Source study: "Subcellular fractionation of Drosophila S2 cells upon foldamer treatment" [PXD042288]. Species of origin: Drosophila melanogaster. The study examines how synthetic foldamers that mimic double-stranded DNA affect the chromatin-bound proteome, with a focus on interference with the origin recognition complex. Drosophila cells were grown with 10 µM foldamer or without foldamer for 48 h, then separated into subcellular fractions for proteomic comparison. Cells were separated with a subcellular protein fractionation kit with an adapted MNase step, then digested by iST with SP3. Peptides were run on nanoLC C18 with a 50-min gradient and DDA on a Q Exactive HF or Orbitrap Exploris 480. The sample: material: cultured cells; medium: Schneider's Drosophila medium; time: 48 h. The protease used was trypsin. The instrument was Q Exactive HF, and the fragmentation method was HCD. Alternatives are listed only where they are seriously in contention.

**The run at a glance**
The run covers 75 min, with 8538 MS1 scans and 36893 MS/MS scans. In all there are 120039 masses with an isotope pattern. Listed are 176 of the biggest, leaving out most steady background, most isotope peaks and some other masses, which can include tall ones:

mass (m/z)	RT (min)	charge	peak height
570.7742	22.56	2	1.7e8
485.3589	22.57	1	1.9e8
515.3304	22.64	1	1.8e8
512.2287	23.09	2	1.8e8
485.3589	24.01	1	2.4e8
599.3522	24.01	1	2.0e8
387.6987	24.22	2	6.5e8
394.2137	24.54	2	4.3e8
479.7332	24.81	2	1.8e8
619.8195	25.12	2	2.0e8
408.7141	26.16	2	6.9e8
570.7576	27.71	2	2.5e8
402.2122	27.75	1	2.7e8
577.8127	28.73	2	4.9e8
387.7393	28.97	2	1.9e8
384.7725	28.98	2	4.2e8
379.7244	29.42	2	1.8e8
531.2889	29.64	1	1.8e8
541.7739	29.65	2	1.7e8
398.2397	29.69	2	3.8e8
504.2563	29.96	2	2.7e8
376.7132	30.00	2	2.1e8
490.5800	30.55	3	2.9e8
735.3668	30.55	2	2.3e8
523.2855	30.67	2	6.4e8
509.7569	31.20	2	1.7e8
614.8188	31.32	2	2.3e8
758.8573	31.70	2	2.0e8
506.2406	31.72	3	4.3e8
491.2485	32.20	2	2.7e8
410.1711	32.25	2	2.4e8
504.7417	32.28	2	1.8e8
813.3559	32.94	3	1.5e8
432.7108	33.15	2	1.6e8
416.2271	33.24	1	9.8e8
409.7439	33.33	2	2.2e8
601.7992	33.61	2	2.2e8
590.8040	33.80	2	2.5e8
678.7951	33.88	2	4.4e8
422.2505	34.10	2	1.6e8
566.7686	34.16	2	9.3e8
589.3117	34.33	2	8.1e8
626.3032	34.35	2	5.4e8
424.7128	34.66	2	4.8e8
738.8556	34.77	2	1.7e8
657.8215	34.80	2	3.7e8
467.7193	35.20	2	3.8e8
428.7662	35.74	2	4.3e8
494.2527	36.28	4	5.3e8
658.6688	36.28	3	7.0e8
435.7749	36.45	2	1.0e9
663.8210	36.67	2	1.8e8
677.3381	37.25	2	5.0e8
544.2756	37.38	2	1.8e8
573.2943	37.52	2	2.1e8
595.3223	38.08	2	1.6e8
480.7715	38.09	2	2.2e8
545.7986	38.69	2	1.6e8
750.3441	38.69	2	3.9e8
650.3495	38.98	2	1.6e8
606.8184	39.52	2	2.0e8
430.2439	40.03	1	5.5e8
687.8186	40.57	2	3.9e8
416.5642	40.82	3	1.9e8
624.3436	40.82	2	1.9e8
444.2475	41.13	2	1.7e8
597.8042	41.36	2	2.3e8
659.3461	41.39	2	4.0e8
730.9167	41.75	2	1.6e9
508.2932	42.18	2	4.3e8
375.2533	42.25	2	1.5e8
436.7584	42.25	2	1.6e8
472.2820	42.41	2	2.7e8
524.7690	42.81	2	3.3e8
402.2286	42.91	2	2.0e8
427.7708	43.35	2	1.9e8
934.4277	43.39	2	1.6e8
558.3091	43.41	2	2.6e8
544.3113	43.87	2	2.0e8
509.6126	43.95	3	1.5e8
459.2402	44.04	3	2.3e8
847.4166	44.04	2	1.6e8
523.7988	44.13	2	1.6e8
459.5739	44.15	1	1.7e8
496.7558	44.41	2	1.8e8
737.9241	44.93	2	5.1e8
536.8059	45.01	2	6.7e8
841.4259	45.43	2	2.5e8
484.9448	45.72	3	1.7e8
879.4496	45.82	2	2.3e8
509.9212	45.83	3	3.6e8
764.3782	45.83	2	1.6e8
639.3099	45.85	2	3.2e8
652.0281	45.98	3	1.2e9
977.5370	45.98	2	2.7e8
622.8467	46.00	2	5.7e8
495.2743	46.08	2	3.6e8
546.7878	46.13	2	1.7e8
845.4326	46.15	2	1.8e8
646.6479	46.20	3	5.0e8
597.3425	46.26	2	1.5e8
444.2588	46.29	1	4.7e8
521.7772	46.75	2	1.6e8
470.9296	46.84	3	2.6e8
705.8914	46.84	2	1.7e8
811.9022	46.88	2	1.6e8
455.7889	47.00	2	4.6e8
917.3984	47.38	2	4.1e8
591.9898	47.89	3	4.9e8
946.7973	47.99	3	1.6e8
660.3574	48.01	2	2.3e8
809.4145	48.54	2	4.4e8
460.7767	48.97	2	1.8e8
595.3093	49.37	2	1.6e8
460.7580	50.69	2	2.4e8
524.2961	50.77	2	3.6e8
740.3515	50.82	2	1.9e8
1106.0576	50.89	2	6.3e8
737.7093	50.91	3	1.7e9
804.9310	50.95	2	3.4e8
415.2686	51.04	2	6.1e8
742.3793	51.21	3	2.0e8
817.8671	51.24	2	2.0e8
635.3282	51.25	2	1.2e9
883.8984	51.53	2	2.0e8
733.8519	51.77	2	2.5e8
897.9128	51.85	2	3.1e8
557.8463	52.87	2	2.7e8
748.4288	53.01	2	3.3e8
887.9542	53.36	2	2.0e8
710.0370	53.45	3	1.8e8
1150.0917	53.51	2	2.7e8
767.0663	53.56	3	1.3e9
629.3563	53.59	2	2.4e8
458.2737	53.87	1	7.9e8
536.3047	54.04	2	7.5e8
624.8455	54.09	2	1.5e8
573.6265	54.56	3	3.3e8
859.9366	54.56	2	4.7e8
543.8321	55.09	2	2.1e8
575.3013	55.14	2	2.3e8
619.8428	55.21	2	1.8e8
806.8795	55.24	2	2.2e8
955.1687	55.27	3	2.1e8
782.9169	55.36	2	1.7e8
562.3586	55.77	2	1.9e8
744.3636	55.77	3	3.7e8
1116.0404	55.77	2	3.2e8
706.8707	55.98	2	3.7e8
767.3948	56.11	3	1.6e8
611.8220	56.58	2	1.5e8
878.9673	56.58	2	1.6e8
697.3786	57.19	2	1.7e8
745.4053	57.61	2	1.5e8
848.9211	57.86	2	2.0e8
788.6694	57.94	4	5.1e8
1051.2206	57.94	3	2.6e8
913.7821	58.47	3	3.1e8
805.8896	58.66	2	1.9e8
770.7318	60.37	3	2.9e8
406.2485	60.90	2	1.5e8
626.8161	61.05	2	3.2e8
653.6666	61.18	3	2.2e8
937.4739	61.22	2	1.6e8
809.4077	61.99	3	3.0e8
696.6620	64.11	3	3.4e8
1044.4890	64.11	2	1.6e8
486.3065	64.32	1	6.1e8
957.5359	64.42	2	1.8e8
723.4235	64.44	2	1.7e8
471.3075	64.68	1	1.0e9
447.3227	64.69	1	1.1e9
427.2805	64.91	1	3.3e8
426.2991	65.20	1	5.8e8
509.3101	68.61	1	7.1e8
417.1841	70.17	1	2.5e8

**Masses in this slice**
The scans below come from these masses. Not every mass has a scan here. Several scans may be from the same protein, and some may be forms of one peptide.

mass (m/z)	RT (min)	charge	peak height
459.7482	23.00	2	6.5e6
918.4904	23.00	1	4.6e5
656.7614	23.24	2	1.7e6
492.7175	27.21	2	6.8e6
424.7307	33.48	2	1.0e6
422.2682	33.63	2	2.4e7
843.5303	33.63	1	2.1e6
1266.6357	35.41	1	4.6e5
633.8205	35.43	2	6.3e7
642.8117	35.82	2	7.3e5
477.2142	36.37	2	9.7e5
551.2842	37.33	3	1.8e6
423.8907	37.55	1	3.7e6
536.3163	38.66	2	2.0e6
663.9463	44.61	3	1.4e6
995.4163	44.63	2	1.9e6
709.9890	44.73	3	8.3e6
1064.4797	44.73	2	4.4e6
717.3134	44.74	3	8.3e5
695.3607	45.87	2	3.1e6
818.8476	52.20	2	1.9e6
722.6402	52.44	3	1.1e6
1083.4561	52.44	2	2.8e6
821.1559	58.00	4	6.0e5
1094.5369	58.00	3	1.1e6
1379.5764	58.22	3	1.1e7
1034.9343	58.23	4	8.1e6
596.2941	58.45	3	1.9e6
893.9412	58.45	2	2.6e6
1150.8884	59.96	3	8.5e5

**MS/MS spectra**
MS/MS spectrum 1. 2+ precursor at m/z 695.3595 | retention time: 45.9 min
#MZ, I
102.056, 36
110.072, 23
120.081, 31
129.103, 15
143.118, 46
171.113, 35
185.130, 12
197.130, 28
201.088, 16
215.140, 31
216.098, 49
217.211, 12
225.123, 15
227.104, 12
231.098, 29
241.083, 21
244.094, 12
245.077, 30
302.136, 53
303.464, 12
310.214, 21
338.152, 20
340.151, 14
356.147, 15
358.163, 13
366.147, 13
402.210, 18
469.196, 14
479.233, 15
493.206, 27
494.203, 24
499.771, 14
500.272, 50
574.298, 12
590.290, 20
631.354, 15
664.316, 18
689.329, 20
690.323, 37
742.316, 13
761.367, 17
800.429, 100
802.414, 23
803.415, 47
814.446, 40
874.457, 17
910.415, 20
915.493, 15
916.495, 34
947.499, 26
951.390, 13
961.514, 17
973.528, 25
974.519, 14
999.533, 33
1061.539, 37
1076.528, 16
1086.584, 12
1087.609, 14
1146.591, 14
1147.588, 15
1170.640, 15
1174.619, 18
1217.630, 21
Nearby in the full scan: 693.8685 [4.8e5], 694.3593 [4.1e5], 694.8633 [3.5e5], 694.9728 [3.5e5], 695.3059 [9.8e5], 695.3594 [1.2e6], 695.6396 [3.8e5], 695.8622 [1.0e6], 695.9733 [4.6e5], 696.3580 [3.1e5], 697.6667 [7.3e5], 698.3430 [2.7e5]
Ions assigned: 947.499: y9 | 1061.539: y10 | 1174.619: y11 | 216.098: b2 | 590.290: b5 | 800.429: b7 | 102.056: imm E | 120.081: imm F
First choice: SQINFPIGGATER 90%
Protein: fumarate hydratase (Fum1, Q8SXM1)

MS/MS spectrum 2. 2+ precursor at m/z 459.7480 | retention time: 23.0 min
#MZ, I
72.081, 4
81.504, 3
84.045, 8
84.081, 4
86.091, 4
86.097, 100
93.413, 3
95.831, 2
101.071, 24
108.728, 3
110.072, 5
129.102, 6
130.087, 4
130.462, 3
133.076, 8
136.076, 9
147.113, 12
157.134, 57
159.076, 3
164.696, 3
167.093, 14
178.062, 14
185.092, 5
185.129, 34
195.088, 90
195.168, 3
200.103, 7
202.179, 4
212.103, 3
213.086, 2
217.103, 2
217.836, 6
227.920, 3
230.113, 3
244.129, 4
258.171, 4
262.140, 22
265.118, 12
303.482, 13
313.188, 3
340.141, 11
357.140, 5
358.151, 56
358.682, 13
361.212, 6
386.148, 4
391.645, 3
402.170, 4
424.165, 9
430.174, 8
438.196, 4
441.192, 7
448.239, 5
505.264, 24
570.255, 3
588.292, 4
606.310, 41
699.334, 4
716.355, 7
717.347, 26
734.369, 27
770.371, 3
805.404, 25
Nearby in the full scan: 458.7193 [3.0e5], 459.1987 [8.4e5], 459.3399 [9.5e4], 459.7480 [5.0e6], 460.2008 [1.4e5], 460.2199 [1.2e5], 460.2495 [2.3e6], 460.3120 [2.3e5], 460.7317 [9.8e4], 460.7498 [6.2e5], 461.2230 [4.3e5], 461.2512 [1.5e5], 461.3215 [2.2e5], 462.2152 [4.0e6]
Ions assigned: 147.113: y1 | 262.140: y2 | 361.212: y3 | 448.239: y4 | 505.264: y5 | 606.310: y6 | 734.369: y7 | 805.404: y8 | 185.129: b2 | 313.188: b3 | 129.102: y1-H2O | 130.087: y1-NH3 | 244.129: y2-H2O | 716.355: y7-H2O | 717.347: y7-NH3 | 358.682: y7-H2O++ | 157.134: a2 | 159.076: TG internal | 200.103: AQ internal | 212.103: QT-H2O internal | 230.113: QT internal | 72.081: imm V | 84.045: imm Q-NH3 | 84.081: imm K-NH3 | 86.097: imm L/I | 101.071: imm Q
First choice: LAQTGSVDK 99%
Protein: Proliferating cell nuclear antigen (PCNA, P17917)

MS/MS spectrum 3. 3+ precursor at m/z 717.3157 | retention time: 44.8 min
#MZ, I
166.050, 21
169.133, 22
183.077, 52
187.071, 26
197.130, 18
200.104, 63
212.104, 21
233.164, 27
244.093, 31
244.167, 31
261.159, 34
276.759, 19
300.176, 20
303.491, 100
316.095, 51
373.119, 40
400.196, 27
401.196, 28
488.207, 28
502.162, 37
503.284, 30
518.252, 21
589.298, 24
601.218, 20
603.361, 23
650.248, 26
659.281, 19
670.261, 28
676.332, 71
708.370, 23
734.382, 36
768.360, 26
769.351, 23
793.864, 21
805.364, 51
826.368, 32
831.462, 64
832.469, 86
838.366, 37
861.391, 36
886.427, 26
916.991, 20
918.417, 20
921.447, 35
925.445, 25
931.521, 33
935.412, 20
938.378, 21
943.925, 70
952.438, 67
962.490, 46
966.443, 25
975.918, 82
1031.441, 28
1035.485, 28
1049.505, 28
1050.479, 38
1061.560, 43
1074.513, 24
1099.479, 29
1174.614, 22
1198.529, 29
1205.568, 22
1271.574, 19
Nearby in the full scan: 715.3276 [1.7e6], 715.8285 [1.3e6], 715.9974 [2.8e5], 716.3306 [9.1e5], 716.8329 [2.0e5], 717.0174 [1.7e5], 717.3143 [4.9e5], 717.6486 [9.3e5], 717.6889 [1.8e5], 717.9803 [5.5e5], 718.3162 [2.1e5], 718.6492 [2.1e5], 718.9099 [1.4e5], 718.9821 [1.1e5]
Ions assigned: 518.252: y4 | 589.298: y5 | 676.332: y6 | 805.364: y7 | 952.438: y8 | 1099.479: y9 | 861.391: y15++ | 918.417: y16++ | 975.918: y17++ | 200.104: b2 | 938.378: b9 | 935.412: y8-NH3 | 943.925: y17-CH4SO++ | 1031.441: y18-NH3++ | 183.077: b2-NH3
First choice: AQDNADTVTIM[+15.9949]FESANQEK with a sodium ion in place of a proton (+21.982 Da); the site is not settled 90%
Protein: Proliferating cell nuclear antigen (PCNA, P17917)

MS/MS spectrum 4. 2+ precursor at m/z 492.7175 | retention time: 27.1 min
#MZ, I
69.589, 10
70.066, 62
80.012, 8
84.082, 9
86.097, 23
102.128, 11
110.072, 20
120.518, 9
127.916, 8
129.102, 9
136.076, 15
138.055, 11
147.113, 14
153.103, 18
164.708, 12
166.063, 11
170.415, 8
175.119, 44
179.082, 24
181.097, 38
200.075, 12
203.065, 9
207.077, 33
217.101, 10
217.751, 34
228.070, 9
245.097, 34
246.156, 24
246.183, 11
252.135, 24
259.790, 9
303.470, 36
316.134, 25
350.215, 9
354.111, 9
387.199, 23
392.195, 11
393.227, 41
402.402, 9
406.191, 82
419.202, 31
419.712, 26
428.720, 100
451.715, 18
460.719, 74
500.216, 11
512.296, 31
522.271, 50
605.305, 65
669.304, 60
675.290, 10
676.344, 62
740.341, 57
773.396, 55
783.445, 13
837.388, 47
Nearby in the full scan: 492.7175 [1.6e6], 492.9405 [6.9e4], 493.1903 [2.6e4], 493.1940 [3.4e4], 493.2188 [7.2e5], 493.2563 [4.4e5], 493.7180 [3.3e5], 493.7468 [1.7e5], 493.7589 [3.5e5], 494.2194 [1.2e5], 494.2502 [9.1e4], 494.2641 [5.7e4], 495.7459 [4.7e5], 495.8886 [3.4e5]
Ions assigned: 175.119: y1 | 246.156: y2 | 393.227: y3 | 522.271: y4 | 669.304: y5 | 740.341: y6 | 837.388: y7 | 419.202: y7++ | 245.097: b2 | 316.134: b3 | 605.305: y5-CH4SO | 676.344: y6-CH4SO | 773.396: y7-CH4SO | 181.097: b2-CH4SO | 252.135: b3-CH4SO | 217.101: a2 | 460.719: prec-CH4SO++ | 70.066: imm P
First choice: M[+15.9949]PAM[+15.9949]EFAR 99%
Protein: Proliferating cell nuclear antigen (PCNA, P17917)

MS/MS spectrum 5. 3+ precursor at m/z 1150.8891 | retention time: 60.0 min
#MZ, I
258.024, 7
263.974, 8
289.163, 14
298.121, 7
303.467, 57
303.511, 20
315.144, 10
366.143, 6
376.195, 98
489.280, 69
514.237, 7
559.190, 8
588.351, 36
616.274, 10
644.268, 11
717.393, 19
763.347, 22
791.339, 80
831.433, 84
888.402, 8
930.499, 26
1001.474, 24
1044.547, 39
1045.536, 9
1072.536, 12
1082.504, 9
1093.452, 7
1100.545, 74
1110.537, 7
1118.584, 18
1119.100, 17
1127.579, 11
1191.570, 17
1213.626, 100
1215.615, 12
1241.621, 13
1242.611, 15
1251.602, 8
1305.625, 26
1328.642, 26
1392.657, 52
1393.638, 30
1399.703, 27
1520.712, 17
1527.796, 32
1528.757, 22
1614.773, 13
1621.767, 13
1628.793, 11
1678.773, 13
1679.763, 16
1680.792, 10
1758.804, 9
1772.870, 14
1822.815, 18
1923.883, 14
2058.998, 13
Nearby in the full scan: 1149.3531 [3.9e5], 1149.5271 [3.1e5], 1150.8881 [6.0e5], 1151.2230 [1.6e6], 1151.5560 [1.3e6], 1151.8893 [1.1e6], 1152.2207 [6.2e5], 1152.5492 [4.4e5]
Ions assigned: 289.163: y2 | 376.195: y3 | 489.280: y4 | 588.351: y5 | 717.393: y6 | 831.433: y7 | 930.499: y8 | 1044.547: y9 | 1191.570: y10 | 1305.625: y11 | 1392.657: y12 | 1520.712: y13 | 1621.767: y14 | 1678.773: y15 | 1923.883: y18 | 644.268: b5 | 791.339: b6 | 1001.474: b8 | 1100.545: b9 | 1213.626: b10 | 1399.703: b11 | 1772.870: b15 | 2058.998: b18 | 1127.579: y10-CH4SO | 1241.621: y11-CH4SO | 616.274: a5 | 763.347: a6 | 315.144: WQ internal | 1679.763: y15 isotope
First choice: LYDDHFPLVIWQTGSGTQSNM[+15.9949]NVNEVISNR 99%
Protein: fumarate hydratase (Fum1, Q8SXM1)

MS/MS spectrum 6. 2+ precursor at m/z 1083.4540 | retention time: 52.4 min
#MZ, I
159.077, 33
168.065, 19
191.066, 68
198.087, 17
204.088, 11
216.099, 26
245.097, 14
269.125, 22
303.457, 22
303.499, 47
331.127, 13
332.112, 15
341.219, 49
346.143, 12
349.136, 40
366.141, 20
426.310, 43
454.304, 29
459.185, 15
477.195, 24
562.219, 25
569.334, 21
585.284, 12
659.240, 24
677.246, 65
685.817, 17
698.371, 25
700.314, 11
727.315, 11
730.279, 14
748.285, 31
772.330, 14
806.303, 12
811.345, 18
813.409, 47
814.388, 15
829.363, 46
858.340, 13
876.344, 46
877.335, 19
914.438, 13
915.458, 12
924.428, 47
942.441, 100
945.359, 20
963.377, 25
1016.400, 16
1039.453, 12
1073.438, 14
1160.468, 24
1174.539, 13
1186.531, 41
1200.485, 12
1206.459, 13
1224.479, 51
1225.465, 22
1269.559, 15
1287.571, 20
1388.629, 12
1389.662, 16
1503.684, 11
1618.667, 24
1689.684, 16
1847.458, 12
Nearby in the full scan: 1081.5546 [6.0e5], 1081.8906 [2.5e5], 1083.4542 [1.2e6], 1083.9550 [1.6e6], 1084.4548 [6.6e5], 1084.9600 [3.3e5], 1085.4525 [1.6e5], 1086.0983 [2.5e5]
Ions assigned: 191.066: y2 | 349.136: y4 | 477.195: y5 | 1224.479: y12 | 341.219: b4 | 454.304: b5 | 569.334: b6 | 698.371: b7 | 813.409: b8 | 942.441: b9 | 1186.531: b11 | 1287.571: b12 | 1388.629: b13 | 1618.667: b15 | 331.127: y4-H2O | 459.185: y5-H2O | 1160.468: y12-CH4SO | 1206.459: y12-H2O | 924.428: b9-H2O | 1269.559: b12-H2O | 426.310: a5 | 159.077: SA internal | 198.087: QS-H2O internal | 216.099: QS internal | 245.097: PM[+15.9949] internal | 332.112: TDD internal | 346.143: PM[+15.9949]T internal | 562.219: PM[+15.9949]TTD internal | 677.246: PM[+15.9949]TTDD internal
First choice: LGLGIDEDEPM[+15.9949]TTDDAQSAGD 95%
Protein: Heat shock protein 83 (Hsp83, P02828)

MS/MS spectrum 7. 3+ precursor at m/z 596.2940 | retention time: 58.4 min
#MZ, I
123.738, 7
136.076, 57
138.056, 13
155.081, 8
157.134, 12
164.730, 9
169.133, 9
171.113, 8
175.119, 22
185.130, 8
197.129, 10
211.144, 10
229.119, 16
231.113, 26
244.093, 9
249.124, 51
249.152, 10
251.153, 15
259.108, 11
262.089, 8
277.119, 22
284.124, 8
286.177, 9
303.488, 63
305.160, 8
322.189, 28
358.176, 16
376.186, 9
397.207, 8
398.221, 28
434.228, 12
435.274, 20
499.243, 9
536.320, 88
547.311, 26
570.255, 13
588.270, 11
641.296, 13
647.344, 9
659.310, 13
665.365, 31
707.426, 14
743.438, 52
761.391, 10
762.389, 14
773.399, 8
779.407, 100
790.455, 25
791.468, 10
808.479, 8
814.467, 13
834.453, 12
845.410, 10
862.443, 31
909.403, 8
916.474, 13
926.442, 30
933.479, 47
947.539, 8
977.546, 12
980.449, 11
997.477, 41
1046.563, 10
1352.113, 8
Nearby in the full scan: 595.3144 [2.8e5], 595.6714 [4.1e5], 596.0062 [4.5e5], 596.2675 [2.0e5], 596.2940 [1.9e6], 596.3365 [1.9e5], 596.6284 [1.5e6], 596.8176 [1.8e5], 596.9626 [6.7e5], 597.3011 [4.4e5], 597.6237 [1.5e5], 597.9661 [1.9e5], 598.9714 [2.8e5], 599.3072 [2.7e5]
Ions assigned: 175.119: y1 | 322.189: y2 | 435.274: y3 | 536.320: y4 | 665.365: y5 | 779.407: y6 | 926.442: y7 | 997.477: y8 | 499.243: y8++ | 277.119: b2 | 376.186: b3 | 305.160: y2-NH3 | 761.391: y6-H2O | 862.443: y7-CH4SO | 933.479: y8-CH4SO | 980.449: y8-NH3 | 1046.563: y9-CH4SO | 259.108: b2-H2O | 358.176: b3-H2O | 588.270: b5-H2O | 659.310: b6-H2O | 249.124: a2 | 157.134: AL-CO internal | 185.130: AL internal | 229.119: VE internal | 244.093: NE internal | 262.089: M[+15.9949]N internal | 286.177: TAL internal
First choice: EFVETALAM[+15.9949]NETLFR 99%
Protein: Polyadenylate-binding protein 2 (Pabp2, Q7KNF2)
Another precursor seems to contribute: IHFPLVTYAPVISAEK, 3+, precursor 595.67. Ions: 251.153: b2 | 398.221: b3 | 434.228: y4 | 547.311: y5 | 707.426: b6 | 808.479: b7 | 814.467: y8

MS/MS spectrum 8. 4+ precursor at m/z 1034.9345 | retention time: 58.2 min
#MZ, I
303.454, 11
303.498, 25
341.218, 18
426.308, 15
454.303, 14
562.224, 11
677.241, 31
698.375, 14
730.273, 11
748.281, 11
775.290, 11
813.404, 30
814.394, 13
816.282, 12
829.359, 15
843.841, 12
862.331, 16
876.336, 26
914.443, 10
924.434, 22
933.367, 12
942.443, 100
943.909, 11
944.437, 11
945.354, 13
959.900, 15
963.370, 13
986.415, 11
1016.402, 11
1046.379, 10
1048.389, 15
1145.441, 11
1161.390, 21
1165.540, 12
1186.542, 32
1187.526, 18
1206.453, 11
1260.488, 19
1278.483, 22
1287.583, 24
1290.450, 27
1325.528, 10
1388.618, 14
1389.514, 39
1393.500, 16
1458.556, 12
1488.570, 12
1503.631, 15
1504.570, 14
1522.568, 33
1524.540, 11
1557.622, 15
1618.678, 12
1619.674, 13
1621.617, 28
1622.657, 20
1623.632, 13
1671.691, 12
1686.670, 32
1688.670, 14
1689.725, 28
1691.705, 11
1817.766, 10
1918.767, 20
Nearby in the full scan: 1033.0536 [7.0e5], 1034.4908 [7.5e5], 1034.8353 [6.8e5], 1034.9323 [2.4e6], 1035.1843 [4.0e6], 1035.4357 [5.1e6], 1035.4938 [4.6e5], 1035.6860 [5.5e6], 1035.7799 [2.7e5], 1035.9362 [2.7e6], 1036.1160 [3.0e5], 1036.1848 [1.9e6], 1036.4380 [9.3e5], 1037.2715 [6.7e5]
Relative to scan 6, this peptide measures about 1970.82 Da heavier. Shared peaks include that scan's b5, b7, b8, b9, b11, b12, b13 and b15.
Ions assigned: 775.290: y6 | 862.331: y7 | 933.367: y8 | 1048.389: y9 | 1278.483: y11 | 1393.500: y12 | 1522.568: y13 | 1621.617: y14 | 1918.767: y17 | 959.900: y17++ | 341.218: b4 | 454.303: b5 | 698.375: b7 | 813.404: b8 | 942.443: b9 | 1186.542: b11 | 1287.583: b12 | 1388.618: b13 | 1503.631: b14 | 1618.678: b15 | 1689.725: b16 | 1817.766: b17 | 1260.488: y11-H2O | 1458.556: y13-CH4SO | 1557.622: y14-CH4SO | 986.415: y18-H2O++ | 924.434: b9-H2O | 1671.691: b16-H2O | 426.308: a5 | 914.443: a9 | 677.241: PM[+15.9949]TTDD internal | 1619.674: b15 isotope
First choice: LGLGIDEDEPM[+15.9949]TTDDAQSAGDAPSLVEDTEDASHM[+15.9949]EEVD 99%
Protein: Heat shock protein 83 (Hsp83, P02828)

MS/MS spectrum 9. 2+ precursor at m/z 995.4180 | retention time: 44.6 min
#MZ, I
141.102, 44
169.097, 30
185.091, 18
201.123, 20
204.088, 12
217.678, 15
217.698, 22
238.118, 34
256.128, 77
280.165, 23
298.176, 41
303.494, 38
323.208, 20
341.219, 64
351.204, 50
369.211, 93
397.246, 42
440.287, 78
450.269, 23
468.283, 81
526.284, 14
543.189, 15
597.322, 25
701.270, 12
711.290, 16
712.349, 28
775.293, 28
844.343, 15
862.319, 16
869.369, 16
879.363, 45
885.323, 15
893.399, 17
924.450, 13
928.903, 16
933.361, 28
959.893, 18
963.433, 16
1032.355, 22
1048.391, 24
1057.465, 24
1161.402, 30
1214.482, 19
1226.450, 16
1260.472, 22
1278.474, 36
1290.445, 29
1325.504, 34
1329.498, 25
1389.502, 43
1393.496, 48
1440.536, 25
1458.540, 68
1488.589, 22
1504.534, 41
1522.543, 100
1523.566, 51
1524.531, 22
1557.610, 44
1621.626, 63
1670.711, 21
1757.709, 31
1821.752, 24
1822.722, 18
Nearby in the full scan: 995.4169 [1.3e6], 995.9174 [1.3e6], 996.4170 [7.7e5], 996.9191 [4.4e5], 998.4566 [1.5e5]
Against scan 8, the neutral mass is about 2146.89 Da lighter. Recurring here: that scan's y7, y8, y9, y11, y12, y13, y14 and y17++.
Ions assigned: 775.293: y6 | 862.319: y7 | 933.361: y8 | 1048.391: y9 | 1278.474: y11 | 1393.496: y12 | 1522.543: y13 | 1621.626: y14 | 1821.752: y16 | 959.893: y17++ | 169.097: b2 | 256.128: b3 | 369.211: b4 | 468.283: b5 | 597.322: b6 | 712.349: b7 | 1057.465: b10 | 1757.709: b16 | 879.363: b16++ | 928.903: b17++ | 711.290: y6-CH4SO | 1214.482: y11-CH4SO | 1260.472: y11-H2O | 1329.498: y12-CH4SO | 1458.540: y13-CH4SO | 1504.534: y13-H2O | 1557.610: y14-CH4SO | 238.118: b3-H2O | 351.204: b4-H2O | 450.269: b5-H2O | 141.102: a2 | 341.219: a4 | 440.287: a5 | 185.091: PS internal | 201.123: SL internal | 280.165: PSL-H2O internal | 298.176: PSL internal | 397.246: PSLV internal | 526.284: PSLVE internal | 543.189: HM[+15.9949]EE internal
First choice: APSLVEDTEDASHM[+15.9949]EEVD 95%
Protein: Heat shock protein 83 (Hsp83, P02828)

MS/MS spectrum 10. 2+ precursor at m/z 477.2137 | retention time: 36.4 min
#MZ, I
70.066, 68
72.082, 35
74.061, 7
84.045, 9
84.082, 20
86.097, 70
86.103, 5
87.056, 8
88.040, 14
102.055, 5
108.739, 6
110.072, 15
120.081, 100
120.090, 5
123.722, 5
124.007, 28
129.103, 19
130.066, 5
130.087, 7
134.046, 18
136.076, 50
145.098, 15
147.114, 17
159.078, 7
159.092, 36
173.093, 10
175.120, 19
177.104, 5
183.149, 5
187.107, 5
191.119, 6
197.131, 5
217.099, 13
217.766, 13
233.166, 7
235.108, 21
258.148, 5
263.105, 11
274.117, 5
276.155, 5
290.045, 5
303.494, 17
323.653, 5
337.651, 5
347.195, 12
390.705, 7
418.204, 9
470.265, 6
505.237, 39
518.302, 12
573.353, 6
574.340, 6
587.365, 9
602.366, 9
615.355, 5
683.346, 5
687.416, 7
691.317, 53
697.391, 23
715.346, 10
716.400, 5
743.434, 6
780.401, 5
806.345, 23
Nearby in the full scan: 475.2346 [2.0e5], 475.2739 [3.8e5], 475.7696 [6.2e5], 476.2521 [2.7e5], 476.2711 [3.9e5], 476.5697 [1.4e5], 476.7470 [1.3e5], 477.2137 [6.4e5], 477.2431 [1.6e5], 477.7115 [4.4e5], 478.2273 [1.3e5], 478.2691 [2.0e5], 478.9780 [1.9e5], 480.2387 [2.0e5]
Ions assigned: 175.120: y1 | 418.204: y3 | 505.237: y4 | 691.317: y5 | 806.345: y6 | 263.105: b2 | 337.651: y5-NH3++ | 235.108: a2 | 84.045: imm E-H2O | 87.056: imm N | 88.040: imm D | 102.055: imm E | 120.081: imm F | 159.092: imm W
First choice: FDWSNER 90%
Protein: DNA-directed RNA polymerase II subunit RPB1 (Polr2A, P04052)

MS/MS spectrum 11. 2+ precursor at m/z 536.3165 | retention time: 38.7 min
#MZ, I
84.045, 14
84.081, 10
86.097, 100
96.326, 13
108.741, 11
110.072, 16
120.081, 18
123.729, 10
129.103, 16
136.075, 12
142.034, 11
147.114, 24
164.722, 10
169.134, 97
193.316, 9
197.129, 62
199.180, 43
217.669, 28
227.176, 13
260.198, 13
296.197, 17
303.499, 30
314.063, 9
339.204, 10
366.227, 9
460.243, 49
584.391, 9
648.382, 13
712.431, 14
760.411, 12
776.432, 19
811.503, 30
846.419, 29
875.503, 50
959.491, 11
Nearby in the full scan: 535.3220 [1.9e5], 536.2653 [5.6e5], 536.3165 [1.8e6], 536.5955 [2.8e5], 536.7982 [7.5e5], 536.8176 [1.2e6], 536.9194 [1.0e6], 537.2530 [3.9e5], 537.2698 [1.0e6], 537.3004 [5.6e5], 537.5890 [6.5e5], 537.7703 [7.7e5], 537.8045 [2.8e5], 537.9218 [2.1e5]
Ions assigned: 147.114: y1 | 260.198: y2 | 648.382: y6 | 776.432: y7 | 875.503: y8 | 197.129: b2 | 296.197: b3 | 129.103: y1-H2O | 811.503: y8-CH4SO | 169.134: a2 | 199.180: IL-CO internal | 227.176: IL internal | 84.045: imm Q-NH3 | 84.081: imm K-NH3 | 86.097: imm L/I
First choice: PVVQAM[+15.9949]GILK 99%
Protein: fumarate hydratase (Fum1, Q8SXM1)

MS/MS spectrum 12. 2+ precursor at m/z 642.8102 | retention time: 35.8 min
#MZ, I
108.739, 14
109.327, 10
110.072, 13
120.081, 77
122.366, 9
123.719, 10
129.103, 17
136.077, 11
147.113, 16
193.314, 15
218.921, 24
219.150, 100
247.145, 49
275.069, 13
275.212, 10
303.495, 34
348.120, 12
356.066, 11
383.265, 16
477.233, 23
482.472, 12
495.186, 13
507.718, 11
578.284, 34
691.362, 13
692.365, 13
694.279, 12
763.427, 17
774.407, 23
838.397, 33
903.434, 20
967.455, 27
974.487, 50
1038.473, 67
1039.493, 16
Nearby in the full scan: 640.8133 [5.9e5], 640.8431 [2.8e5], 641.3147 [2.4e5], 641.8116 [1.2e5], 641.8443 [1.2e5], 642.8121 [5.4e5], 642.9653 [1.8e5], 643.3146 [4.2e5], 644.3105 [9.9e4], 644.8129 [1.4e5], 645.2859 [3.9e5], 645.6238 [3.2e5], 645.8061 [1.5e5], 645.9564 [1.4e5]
Ions assigned: 147.113: y1 | 477.233: y4 | 578.284: y5 | 691.362: y6 | 838.397: y7 | 967.455: y8 | 1038.473: y9 | 247.145: b2 | 129.103: y1-H2O | 774.407: y7-CH4SO | 974.487: y9-CH4SO | 219.150: a2 | 120.081: imm F
First choice: VFAEM[+15.9949]ITNTDK 99%
Protein: Apoptosis inhibitor 5 homolog (cass, Q9V431)

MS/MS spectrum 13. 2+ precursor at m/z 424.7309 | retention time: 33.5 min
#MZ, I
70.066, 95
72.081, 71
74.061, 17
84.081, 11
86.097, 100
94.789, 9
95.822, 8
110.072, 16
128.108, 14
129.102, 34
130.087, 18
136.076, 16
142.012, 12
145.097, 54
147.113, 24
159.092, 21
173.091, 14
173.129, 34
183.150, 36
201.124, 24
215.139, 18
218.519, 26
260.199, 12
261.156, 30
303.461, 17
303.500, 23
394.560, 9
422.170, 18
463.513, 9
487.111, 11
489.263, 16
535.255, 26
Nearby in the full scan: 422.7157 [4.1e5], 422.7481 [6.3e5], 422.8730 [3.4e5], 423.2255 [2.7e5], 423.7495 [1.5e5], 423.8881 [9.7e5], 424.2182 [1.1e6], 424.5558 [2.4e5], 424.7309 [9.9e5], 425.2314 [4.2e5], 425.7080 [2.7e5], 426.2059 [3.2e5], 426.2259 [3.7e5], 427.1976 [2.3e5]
Ions assigned: 147.113: y1 | 261.156: y2 | 422.170: y3 | 535.255: y4 | 201.124: b2 | 129.102: y1-H2O | 130.087: y1-NH3 | 173.129: a2 | 215.139: TI internal | 72.081: imm V | 74.061: imm T | 84.081: imm K-NH3 | 86.097: imm L/I
First choice: VTILC[+58.0055]NK 90%
Protein: Polyadenylate-binding protein 2 (Pabp2, Q7KNF2)

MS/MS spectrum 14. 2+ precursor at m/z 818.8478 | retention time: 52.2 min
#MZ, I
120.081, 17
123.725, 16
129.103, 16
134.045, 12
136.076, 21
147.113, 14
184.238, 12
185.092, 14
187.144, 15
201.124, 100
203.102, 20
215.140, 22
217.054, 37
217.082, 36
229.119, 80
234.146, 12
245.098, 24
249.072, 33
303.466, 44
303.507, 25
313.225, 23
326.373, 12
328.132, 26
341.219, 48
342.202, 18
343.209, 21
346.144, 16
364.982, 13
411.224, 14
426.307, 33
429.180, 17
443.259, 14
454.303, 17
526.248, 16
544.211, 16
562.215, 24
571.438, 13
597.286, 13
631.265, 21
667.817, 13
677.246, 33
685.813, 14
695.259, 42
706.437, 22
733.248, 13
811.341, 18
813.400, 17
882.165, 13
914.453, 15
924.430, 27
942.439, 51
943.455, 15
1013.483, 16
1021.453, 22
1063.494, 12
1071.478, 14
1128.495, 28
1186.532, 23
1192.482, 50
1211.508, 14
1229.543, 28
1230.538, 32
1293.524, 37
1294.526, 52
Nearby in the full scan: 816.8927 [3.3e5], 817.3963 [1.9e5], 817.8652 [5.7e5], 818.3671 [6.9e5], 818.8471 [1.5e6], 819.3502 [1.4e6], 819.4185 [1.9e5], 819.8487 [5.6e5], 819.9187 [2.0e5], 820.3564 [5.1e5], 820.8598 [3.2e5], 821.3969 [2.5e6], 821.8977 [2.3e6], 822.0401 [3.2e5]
Relative to scan 6, the neutral mass is about 529.21 Da lighter. Shared peaks include scan 6's b4, b5, b8, b9 and b11. Shifted by that mass: scan 6's y12 to 695.259 (y6 here).
Ions assigned: 134.045: y1 | 249.072: y2 | 695.259: y6 | 341.219: b4 | 454.303: b5 | 813.400: b8 | 942.439: b9 | 1186.532: b11 | 677.246: y6-H2O | 924.430: b9-H2O | 313.225: a4 | 426.307: a5 | 914.453: a9
First choice: LGLGIDEDEPM[+15.9949]TTDD 98%
Protein: Heat shock protein 83 (Hsp83, P02828)

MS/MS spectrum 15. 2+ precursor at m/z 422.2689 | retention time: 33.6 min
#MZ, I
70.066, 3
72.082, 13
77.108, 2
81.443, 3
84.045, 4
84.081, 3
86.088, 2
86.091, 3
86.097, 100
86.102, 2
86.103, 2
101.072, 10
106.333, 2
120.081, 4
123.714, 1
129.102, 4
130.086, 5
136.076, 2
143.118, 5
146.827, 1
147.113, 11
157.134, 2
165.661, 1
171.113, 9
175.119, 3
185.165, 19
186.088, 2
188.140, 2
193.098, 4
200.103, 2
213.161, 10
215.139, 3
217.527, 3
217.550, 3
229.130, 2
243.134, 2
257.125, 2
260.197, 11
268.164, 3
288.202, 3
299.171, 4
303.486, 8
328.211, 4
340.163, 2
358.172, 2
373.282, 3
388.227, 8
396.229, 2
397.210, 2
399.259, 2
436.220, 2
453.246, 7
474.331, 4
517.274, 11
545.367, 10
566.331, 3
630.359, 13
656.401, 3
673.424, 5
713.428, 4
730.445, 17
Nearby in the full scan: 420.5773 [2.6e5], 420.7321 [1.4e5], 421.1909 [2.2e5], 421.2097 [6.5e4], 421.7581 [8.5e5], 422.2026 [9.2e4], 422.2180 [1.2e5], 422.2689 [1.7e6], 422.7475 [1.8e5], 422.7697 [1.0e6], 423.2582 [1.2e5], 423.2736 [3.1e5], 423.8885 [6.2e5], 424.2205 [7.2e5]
Ions assigned: 147.113: y1 | 260.197: y2 | 373.282: y3 | 474.331: y4 | 545.367: y5 | 673.424: y6 | 730.445: y7 | 171.113: b2 | 299.171: b3 | 129.102: y1-H2O | 130.086: y1-NH3 | 656.401: y6-NH3 | 328.211: y6-H2O++ | 453.246: b5-H2O | 566.331: b6-H2O | 143.118: a2 | 186.088: GQ internal | 200.103: QA internal | 215.139: TI internal | 257.125: GQA internal | 358.172: GQAT internal | 399.259: ATIL internal | 84.045: imm Q-NH3 | 84.081: imm K-NH3 | 86.097: imm L/I | 101.072: imm Q
First choice: LGQATILK 99%
Protein: Proliferating cell nuclear antigen (PCNA, P17917)

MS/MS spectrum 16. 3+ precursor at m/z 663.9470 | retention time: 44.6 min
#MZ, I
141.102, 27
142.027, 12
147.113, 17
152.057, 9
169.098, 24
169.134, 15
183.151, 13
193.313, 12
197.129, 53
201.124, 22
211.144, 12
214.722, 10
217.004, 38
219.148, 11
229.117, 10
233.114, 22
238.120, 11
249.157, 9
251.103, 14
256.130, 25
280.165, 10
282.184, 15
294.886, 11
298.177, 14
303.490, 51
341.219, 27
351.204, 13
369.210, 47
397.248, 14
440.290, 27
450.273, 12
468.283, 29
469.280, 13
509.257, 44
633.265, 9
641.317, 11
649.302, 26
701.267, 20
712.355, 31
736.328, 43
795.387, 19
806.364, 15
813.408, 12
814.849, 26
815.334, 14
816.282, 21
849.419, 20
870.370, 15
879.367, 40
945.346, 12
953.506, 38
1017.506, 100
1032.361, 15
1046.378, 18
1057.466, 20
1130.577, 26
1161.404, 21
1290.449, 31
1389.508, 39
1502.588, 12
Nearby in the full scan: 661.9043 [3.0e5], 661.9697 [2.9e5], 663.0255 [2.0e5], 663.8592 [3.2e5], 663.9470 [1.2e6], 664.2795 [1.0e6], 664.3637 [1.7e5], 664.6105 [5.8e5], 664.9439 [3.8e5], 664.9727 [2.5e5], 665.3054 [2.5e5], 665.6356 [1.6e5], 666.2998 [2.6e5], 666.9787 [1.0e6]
The same neutral mass as scan 9, at another charge and at about the same time. The peaks in common include scan 9's b2, b3, b4, b5, b7, b10 and b16++.
Ions assigned: 233.114: y2 | 169.098: b2 | 256.130: b3 | 369.210: b4 | 468.283: b5 | 712.355: b7 | 813.408: b8 | 1057.466: b10 | 814.849: b15++ | 879.367: b16++ | 238.120: b3-H2O | 351.204: b4-H2O | 450.273: b5-H2O | 795.387: b8-H2O | 870.370: b16-H2O++ | 141.102: a2 | 341.219: a4 | 440.290: a5 | 280.165: PSL-H2O internal | 298.177: PSL internal | 397.248: PSLV internal | 641.317: PSLVED internal
First choice: APSLVEDTEDASHM[+15.9949]EEVD 95%
Protein: Heat shock protein 83 (Hsp83, P02828)

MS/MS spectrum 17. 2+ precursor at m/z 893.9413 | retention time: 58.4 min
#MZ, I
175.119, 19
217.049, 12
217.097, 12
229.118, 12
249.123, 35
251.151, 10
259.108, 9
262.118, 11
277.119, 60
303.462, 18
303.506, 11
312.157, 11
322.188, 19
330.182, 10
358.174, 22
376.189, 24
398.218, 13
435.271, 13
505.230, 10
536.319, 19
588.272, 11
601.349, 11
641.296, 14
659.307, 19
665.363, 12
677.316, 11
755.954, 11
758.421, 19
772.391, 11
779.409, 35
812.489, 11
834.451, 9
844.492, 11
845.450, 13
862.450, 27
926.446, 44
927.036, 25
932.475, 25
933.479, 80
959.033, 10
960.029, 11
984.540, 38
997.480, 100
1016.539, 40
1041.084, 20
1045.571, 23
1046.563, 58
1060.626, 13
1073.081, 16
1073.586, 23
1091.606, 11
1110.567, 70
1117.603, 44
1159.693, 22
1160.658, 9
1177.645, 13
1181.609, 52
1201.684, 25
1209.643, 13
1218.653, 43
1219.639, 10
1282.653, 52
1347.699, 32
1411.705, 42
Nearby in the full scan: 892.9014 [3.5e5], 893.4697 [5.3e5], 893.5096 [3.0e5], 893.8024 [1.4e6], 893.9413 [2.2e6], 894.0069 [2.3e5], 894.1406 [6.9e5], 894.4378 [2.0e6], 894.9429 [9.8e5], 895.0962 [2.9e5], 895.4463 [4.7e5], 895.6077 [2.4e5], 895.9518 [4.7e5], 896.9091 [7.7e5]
Same neutral mass as scan 7, at another charge and at about the same time. Recurring here: scan 7's y1, y2, y3, y4, y5, y6, y7 and y8.
Ions assigned: 175.119: y1 | 322.188: y2 | 435.271: y3 | 536.319: y4 | 665.363: y5 | 779.409: y6 | 926.446: y7 | 997.480: y8 | 1110.567: y9 | 1181.609: y10 | 1282.653: y11 | 1411.705: y12 | 277.119: b2 | 376.189: b3 | 505.230: b4 | 677.316: b6 | 862.450: y7-CH4SO | 933.479: y8-CH4SO | 1046.563: y9-CH4SO | 1117.603: y10-CH4SO | 1218.653: y11-CH4SO | 1347.699: y12-CH4SO | 259.108: b2-H2O | 358.174: b3-H2O | 588.272: b5-H2O | 659.307: b6-H2O | 772.391: b7-H2O | 249.123: a2 | 229.118: VE internal
First choice: EFVETALAM[+15.9949]NETLFR 99%
Protein: Polyadenylate-binding protein 2 (Pabp2, Q7KNF2)

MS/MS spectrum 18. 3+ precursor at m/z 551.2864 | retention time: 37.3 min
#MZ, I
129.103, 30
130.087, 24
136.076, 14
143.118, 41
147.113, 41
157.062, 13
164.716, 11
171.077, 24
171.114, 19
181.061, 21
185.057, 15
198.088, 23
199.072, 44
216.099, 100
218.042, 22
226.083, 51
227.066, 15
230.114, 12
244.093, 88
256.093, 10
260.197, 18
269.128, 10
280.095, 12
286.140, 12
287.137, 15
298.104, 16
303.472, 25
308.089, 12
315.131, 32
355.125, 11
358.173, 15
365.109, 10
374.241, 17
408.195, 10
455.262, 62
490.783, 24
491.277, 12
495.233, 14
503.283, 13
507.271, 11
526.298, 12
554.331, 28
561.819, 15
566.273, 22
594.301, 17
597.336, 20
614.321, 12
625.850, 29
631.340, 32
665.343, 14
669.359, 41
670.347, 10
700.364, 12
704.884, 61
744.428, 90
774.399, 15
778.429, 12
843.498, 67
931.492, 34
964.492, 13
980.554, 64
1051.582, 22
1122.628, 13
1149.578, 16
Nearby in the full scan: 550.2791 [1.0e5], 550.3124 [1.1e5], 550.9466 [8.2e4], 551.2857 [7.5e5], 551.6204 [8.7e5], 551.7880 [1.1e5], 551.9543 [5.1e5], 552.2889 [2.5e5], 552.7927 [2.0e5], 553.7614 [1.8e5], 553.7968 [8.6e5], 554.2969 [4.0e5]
Ions assigned: 147.113: y1 | 260.197: y2 | 374.241: y3 | 503.283: y4 | 631.340: y5 | 744.428: y6 | 843.498: y7 | 980.554: y8 | 490.783: y8++ | 1051.582: y9 | 526.298: y9++ | 1122.628: y10 | 561.819: y10++ | 597.336: y11++ | 625.850: y12++ | 669.359: y13++ | 704.884: y14++ | 244.093: b2 | 315.131: b3 | 1149.578: b12 | 129.103: y1-H2O | 130.087: y1-NH3 | 614.321: y5-NH3 | 226.083: b2-H2O | 227.066: b2-NH3 | 298.104: b3-NH3 | 216.099: a2 | 287.137: a3
First choice: NEASGAAAHVIQENIK 99%
Protein: DNA-directed RNA polymerase II subunit RPB1 (Polr2A, P04052)
Another precursor seems to contribute: AVDYVVPGPGK, 2+, precursor 551.30. Ions: 171.114: b2 | 286.140: b3 | 455.262: y5 | 554.331: y6 | 931.492: y9

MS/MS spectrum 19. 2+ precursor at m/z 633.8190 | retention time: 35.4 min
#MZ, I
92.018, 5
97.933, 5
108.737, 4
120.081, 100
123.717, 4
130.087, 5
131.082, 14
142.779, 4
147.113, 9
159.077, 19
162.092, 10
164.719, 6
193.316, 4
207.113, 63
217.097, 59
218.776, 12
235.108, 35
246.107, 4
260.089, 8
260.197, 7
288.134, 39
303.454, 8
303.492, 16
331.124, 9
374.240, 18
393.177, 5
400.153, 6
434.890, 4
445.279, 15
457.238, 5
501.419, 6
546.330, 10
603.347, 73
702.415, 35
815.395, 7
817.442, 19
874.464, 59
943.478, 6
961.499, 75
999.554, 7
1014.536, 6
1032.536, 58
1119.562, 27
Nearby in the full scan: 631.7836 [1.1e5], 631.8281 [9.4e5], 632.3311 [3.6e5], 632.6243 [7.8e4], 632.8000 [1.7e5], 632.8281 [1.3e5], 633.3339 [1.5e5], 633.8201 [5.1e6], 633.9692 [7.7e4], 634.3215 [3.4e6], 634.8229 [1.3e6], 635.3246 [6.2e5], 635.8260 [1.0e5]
Ions assigned: 147.113: y1 | 260.197: y2 | 374.240: y3 | 445.279: y4 | 546.330: y5 | 603.347: y6 | 702.415: y7 | 817.442: y8 | 874.464: y9 | 961.499: y10 | 1032.536: y11 | 1119.562: y12 | 235.108: b2 | 393.177: b4 | 130.087: y1-NH3 | 943.478: y10-H2O | 217.097: b2-H2O | 288.134: b3-H2O | 207.113: a2 | 131.082: SA-CO internal | 159.077: SA internal | 246.107: SAS internal | 260.089: SGD internal | 331.124: ASGD internal | 120.081: imm F
First choice: FSASGDVGTANIK 99%
Protein: Proliferating cell nuclear antigen (PCNA, P17917)

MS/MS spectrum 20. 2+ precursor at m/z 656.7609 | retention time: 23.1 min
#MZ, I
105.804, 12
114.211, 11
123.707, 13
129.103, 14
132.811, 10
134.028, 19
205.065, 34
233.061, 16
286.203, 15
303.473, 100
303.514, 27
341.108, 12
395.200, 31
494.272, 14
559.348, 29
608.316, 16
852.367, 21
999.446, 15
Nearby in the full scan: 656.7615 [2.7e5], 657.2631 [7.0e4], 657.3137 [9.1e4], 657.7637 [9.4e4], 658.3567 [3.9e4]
Ions assigned: 395.200: y3 | 494.272: y4 | 608.316: y5 | 852.367: y7 | 233.061: b2 | 129.103: y1-H2O | 134.028: a1 | 205.065: a2
First choice: C[+58.0055]ANNEDNVTM[+15.9949]K 90%
Protein: Proliferating cell nuclear antigen (PCNA, P17917)

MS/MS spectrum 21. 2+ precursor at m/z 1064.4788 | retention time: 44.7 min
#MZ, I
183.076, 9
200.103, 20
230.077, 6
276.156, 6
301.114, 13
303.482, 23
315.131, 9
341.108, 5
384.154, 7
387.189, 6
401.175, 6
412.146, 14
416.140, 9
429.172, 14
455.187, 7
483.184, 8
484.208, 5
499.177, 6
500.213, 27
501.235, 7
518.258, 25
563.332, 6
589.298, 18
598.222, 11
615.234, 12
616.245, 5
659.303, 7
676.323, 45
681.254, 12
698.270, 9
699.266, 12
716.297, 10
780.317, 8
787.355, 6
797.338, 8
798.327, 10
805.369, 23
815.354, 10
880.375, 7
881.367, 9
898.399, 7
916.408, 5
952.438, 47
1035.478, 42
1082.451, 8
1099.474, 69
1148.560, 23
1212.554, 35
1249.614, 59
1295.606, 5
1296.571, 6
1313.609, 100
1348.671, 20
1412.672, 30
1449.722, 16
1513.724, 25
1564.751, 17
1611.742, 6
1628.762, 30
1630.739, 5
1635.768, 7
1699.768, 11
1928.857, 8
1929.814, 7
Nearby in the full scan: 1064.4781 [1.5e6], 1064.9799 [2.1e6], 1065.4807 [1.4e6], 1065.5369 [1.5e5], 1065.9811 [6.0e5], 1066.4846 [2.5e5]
Against scan 3, the neutral mass is about 21.98 Da lighter. Shared peaks include scan 3's b2, y4, y5, y6, y7, y8 and y9. Shifted by that mass: scan 3's b9 to 916.408.
Ions assigned: 276.156: y2 | 518.258: y4 | 589.298: y5 | 676.323: y6 | 805.369: y7 | 952.438: y8 | 1099.474: y9 | 1212.554: y10 | 1313.609: y11 | 1412.672: y12 | 1513.724: y13 | 1628.762: y14 | 1699.768: y15 | 1928.857: y17 | 200.103: b2 | 315.131: b3 | 429.172: b4 | 500.213: b5 | 615.234: b6 | 716.297: b7 | 815.354: b8 | 916.408: b9 | 387.189: y3-NH3 | 501.235: y4-NH3 | 659.303: y6-NH3 | 787.355: y7-H2O | 1035.478: y9-CH4SO | 1082.451: y9-NH3 | 1148.560: y10-CH4SO | 1249.614: y11-CH4SO | 1295.606: y11-H2O | 1296.571: y11-NH3 | 1348.671: y12-CH4SO | 1449.722: y13-CH4SO | 1564.751: y14-CH4SO | 1611.742: y14-NH3 | 183.076: b2-NH3 | 412.146: b4-NH3 | 483.184: b5-NH3 | 698.270: b7-H2O | 699.266: b7-NH3 | 797.338: b8-H2O | 798.327: b8-NH3 | 898.399: b9-H2O | 230.077: DN internal | 301.114: DNA internal | 416.140: DNAD internal
First choice: AQDNADTVTIM[+15.9949]FESANQEK 99%
Protein: Proliferating cell nuclear antigen (PCNA, P17917)

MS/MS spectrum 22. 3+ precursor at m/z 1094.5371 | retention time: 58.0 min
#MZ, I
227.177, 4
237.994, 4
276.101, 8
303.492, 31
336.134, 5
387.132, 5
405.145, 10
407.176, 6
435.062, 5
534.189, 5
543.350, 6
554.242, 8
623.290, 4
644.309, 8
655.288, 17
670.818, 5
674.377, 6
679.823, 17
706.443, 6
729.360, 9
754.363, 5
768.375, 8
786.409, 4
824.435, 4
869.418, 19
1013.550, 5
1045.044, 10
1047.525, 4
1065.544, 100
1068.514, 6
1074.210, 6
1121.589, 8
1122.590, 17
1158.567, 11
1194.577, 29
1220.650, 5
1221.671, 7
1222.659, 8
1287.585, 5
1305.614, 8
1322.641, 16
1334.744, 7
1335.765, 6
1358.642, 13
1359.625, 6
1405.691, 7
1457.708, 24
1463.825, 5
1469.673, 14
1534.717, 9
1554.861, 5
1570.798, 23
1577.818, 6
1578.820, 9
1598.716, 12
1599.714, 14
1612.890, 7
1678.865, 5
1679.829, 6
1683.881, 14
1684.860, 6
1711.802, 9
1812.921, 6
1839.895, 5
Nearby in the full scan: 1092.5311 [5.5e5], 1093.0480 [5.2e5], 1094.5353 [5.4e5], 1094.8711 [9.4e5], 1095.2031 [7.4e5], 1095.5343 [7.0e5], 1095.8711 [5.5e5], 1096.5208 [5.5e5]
Ions assigned: 336.134: y2 | 407.176: y3 | 554.242: y4 | 655.288: y5 | 768.375: y6 | 869.418: y7 | 1065.544: y9 | 1194.577: y10 | 1322.641: y11 | 1469.673: y12 | 1598.716: y13 | 1711.802: y14 | 1158.567: b11 | 644.309: b12++ | 1358.642: b13 | 679.823: b13++ | 1457.708: b14 | 729.360: b14++ | 1570.798: b15 | 1683.881: b16 | 1812.921: b17 | 1047.525: y9-H2O | 1305.614: y11-NH3 | 1534.717: y13-CH4SO | 754.363: b8-H2O | 670.818: b13-H2O++ | 227.177: II internal | 276.101: M[+15.9949]Q internal | 387.132: EM[+15.9949]Q-H2O internal | 405.145: EM[+15.9949]Q internal | 534.189: EM[+15.9949]QE internal | 1599.714: y13 isotope
First choice: LAQTGSVDKEEEAVIIEM[+15.9949]QEPVTLTFAC[+58.0055]R 90%
Protein: Proliferating cell nuclear antigen (PCNA, P17917)

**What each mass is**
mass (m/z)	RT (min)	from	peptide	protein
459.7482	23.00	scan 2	LAQTGSVDK	PCNA
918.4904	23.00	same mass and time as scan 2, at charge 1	LAQTGSVDK	PCNA
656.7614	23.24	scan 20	C[+58.0055]ANNEDNVTM[+15.9949]K	PCNA
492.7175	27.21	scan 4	M[+15.9949]PAM[+15.9949]EFAR	PCNA
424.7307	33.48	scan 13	VTILC[+58.0055]NK	Pabp2
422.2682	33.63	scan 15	LGQATILK	PCNA
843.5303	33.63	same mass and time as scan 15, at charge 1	LGQATILK	PCNA
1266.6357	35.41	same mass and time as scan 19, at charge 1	FSASGDVGTANIK	PCNA
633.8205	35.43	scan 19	FSASGDVGTANIK	PCNA
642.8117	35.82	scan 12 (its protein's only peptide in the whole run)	VFAEM[+15.9949]ITNTDK	cass (rests on one peptide)
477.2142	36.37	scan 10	FDWSNER	Polr2A
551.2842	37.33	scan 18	NEASGAAAHVIQENIK	Polr2A
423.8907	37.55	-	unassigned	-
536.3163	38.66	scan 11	PVVQAM[+15.9949]GILK	Fum1
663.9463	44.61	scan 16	APSLVEDTEDASHM[+15.9949]EEVD	Hsp83
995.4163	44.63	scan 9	APSLVEDTEDASHM[+15.9949]EEVD	Hsp83
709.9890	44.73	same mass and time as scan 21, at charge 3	AQDNADTVTIM[+15.9949]FESANQEK	PCNA
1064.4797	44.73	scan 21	AQDNADTVTIM[+15.9949]FESANQEK	PCNA
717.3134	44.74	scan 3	AQDNADTVTIM[+15.9949]FESANQEK + a sodium ion in place of a proton (+21.982 Da) (site open)	PCNA
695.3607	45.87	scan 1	SQINFPIGGATER	Fum1
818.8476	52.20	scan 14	LGLGIDEDEPM[+15.9949]TTDD	Hsp83
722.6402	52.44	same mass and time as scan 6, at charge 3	LGLGIDEDEPM[+15.9949]TTDDAQSAGD	Hsp83
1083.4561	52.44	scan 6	LGLGIDEDEPM[+15.9949]TTDDAQSAGD	Hsp83
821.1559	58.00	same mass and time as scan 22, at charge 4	LAQTGSVDKEEEAVIIEM[+15.9949]QEPVTLTFAC[+58.0055]R	PCNA
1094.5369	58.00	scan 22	LAQTGSVDKEEEAVIIEM[+15.9949]QEPVTLTFAC[+58.0055]R	PCNA
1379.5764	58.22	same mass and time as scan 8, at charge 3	LGLGIDEDEPM[+15.9949]TTDDAQSAGDAPSLVEDTEDASHM[+15.9949]EEVD	Hsp83
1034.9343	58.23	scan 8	LGLGIDEDEPM[+15.9949]TTDDAQSAGDAPSLVEDTEDASHM[+15.9949]EEVD	Hsp83
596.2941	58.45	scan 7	EFVETALAM[+15.9949]NETLFR	Pabp2
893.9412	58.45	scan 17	EFVETALAM[+15.9949]NETLFR	Pabp2
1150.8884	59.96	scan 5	LYDDHFPLVIWQTGSGTQSNM[+15.9949]NVNEVISNR	Fum1

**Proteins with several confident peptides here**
- Scans 1, 5 and 11: 3 peptides of fumarate hydratase (Fum1, Q8SXM1). These scans cover residues 59-71, 75-84 and 116-145 of its 495 residues.
- Scans 2, 3, 4, 15, 19, 20, 21 and 22: 7 peptides of Proliferating cell nuclear antigen (PCNA, P17917). These scans cover residues 6-13, 81-110, 139-146 and 169-210 of its 260 residues.
- Scans 6, 8, 9, 14 and 16: 4 peptides of Heat shock protein 83 (Hsp83, P02828). These scans cover residues 679-717 of its 717 residues.
- Scans 7, 13 and 17: 2 peptides of Polyadenylate-binding protein 2 (Pabp2, Q7KNF2). These scans cover residues 125-131 and 148-162 of its 224 residues.
- Scans 10 and 18: 2 peptides of DNA-directed RNA polymerase II subunit RPB1 (Polr2A, P04052). These scans cover residues 285-300 and 914-920 of its 1887 residues.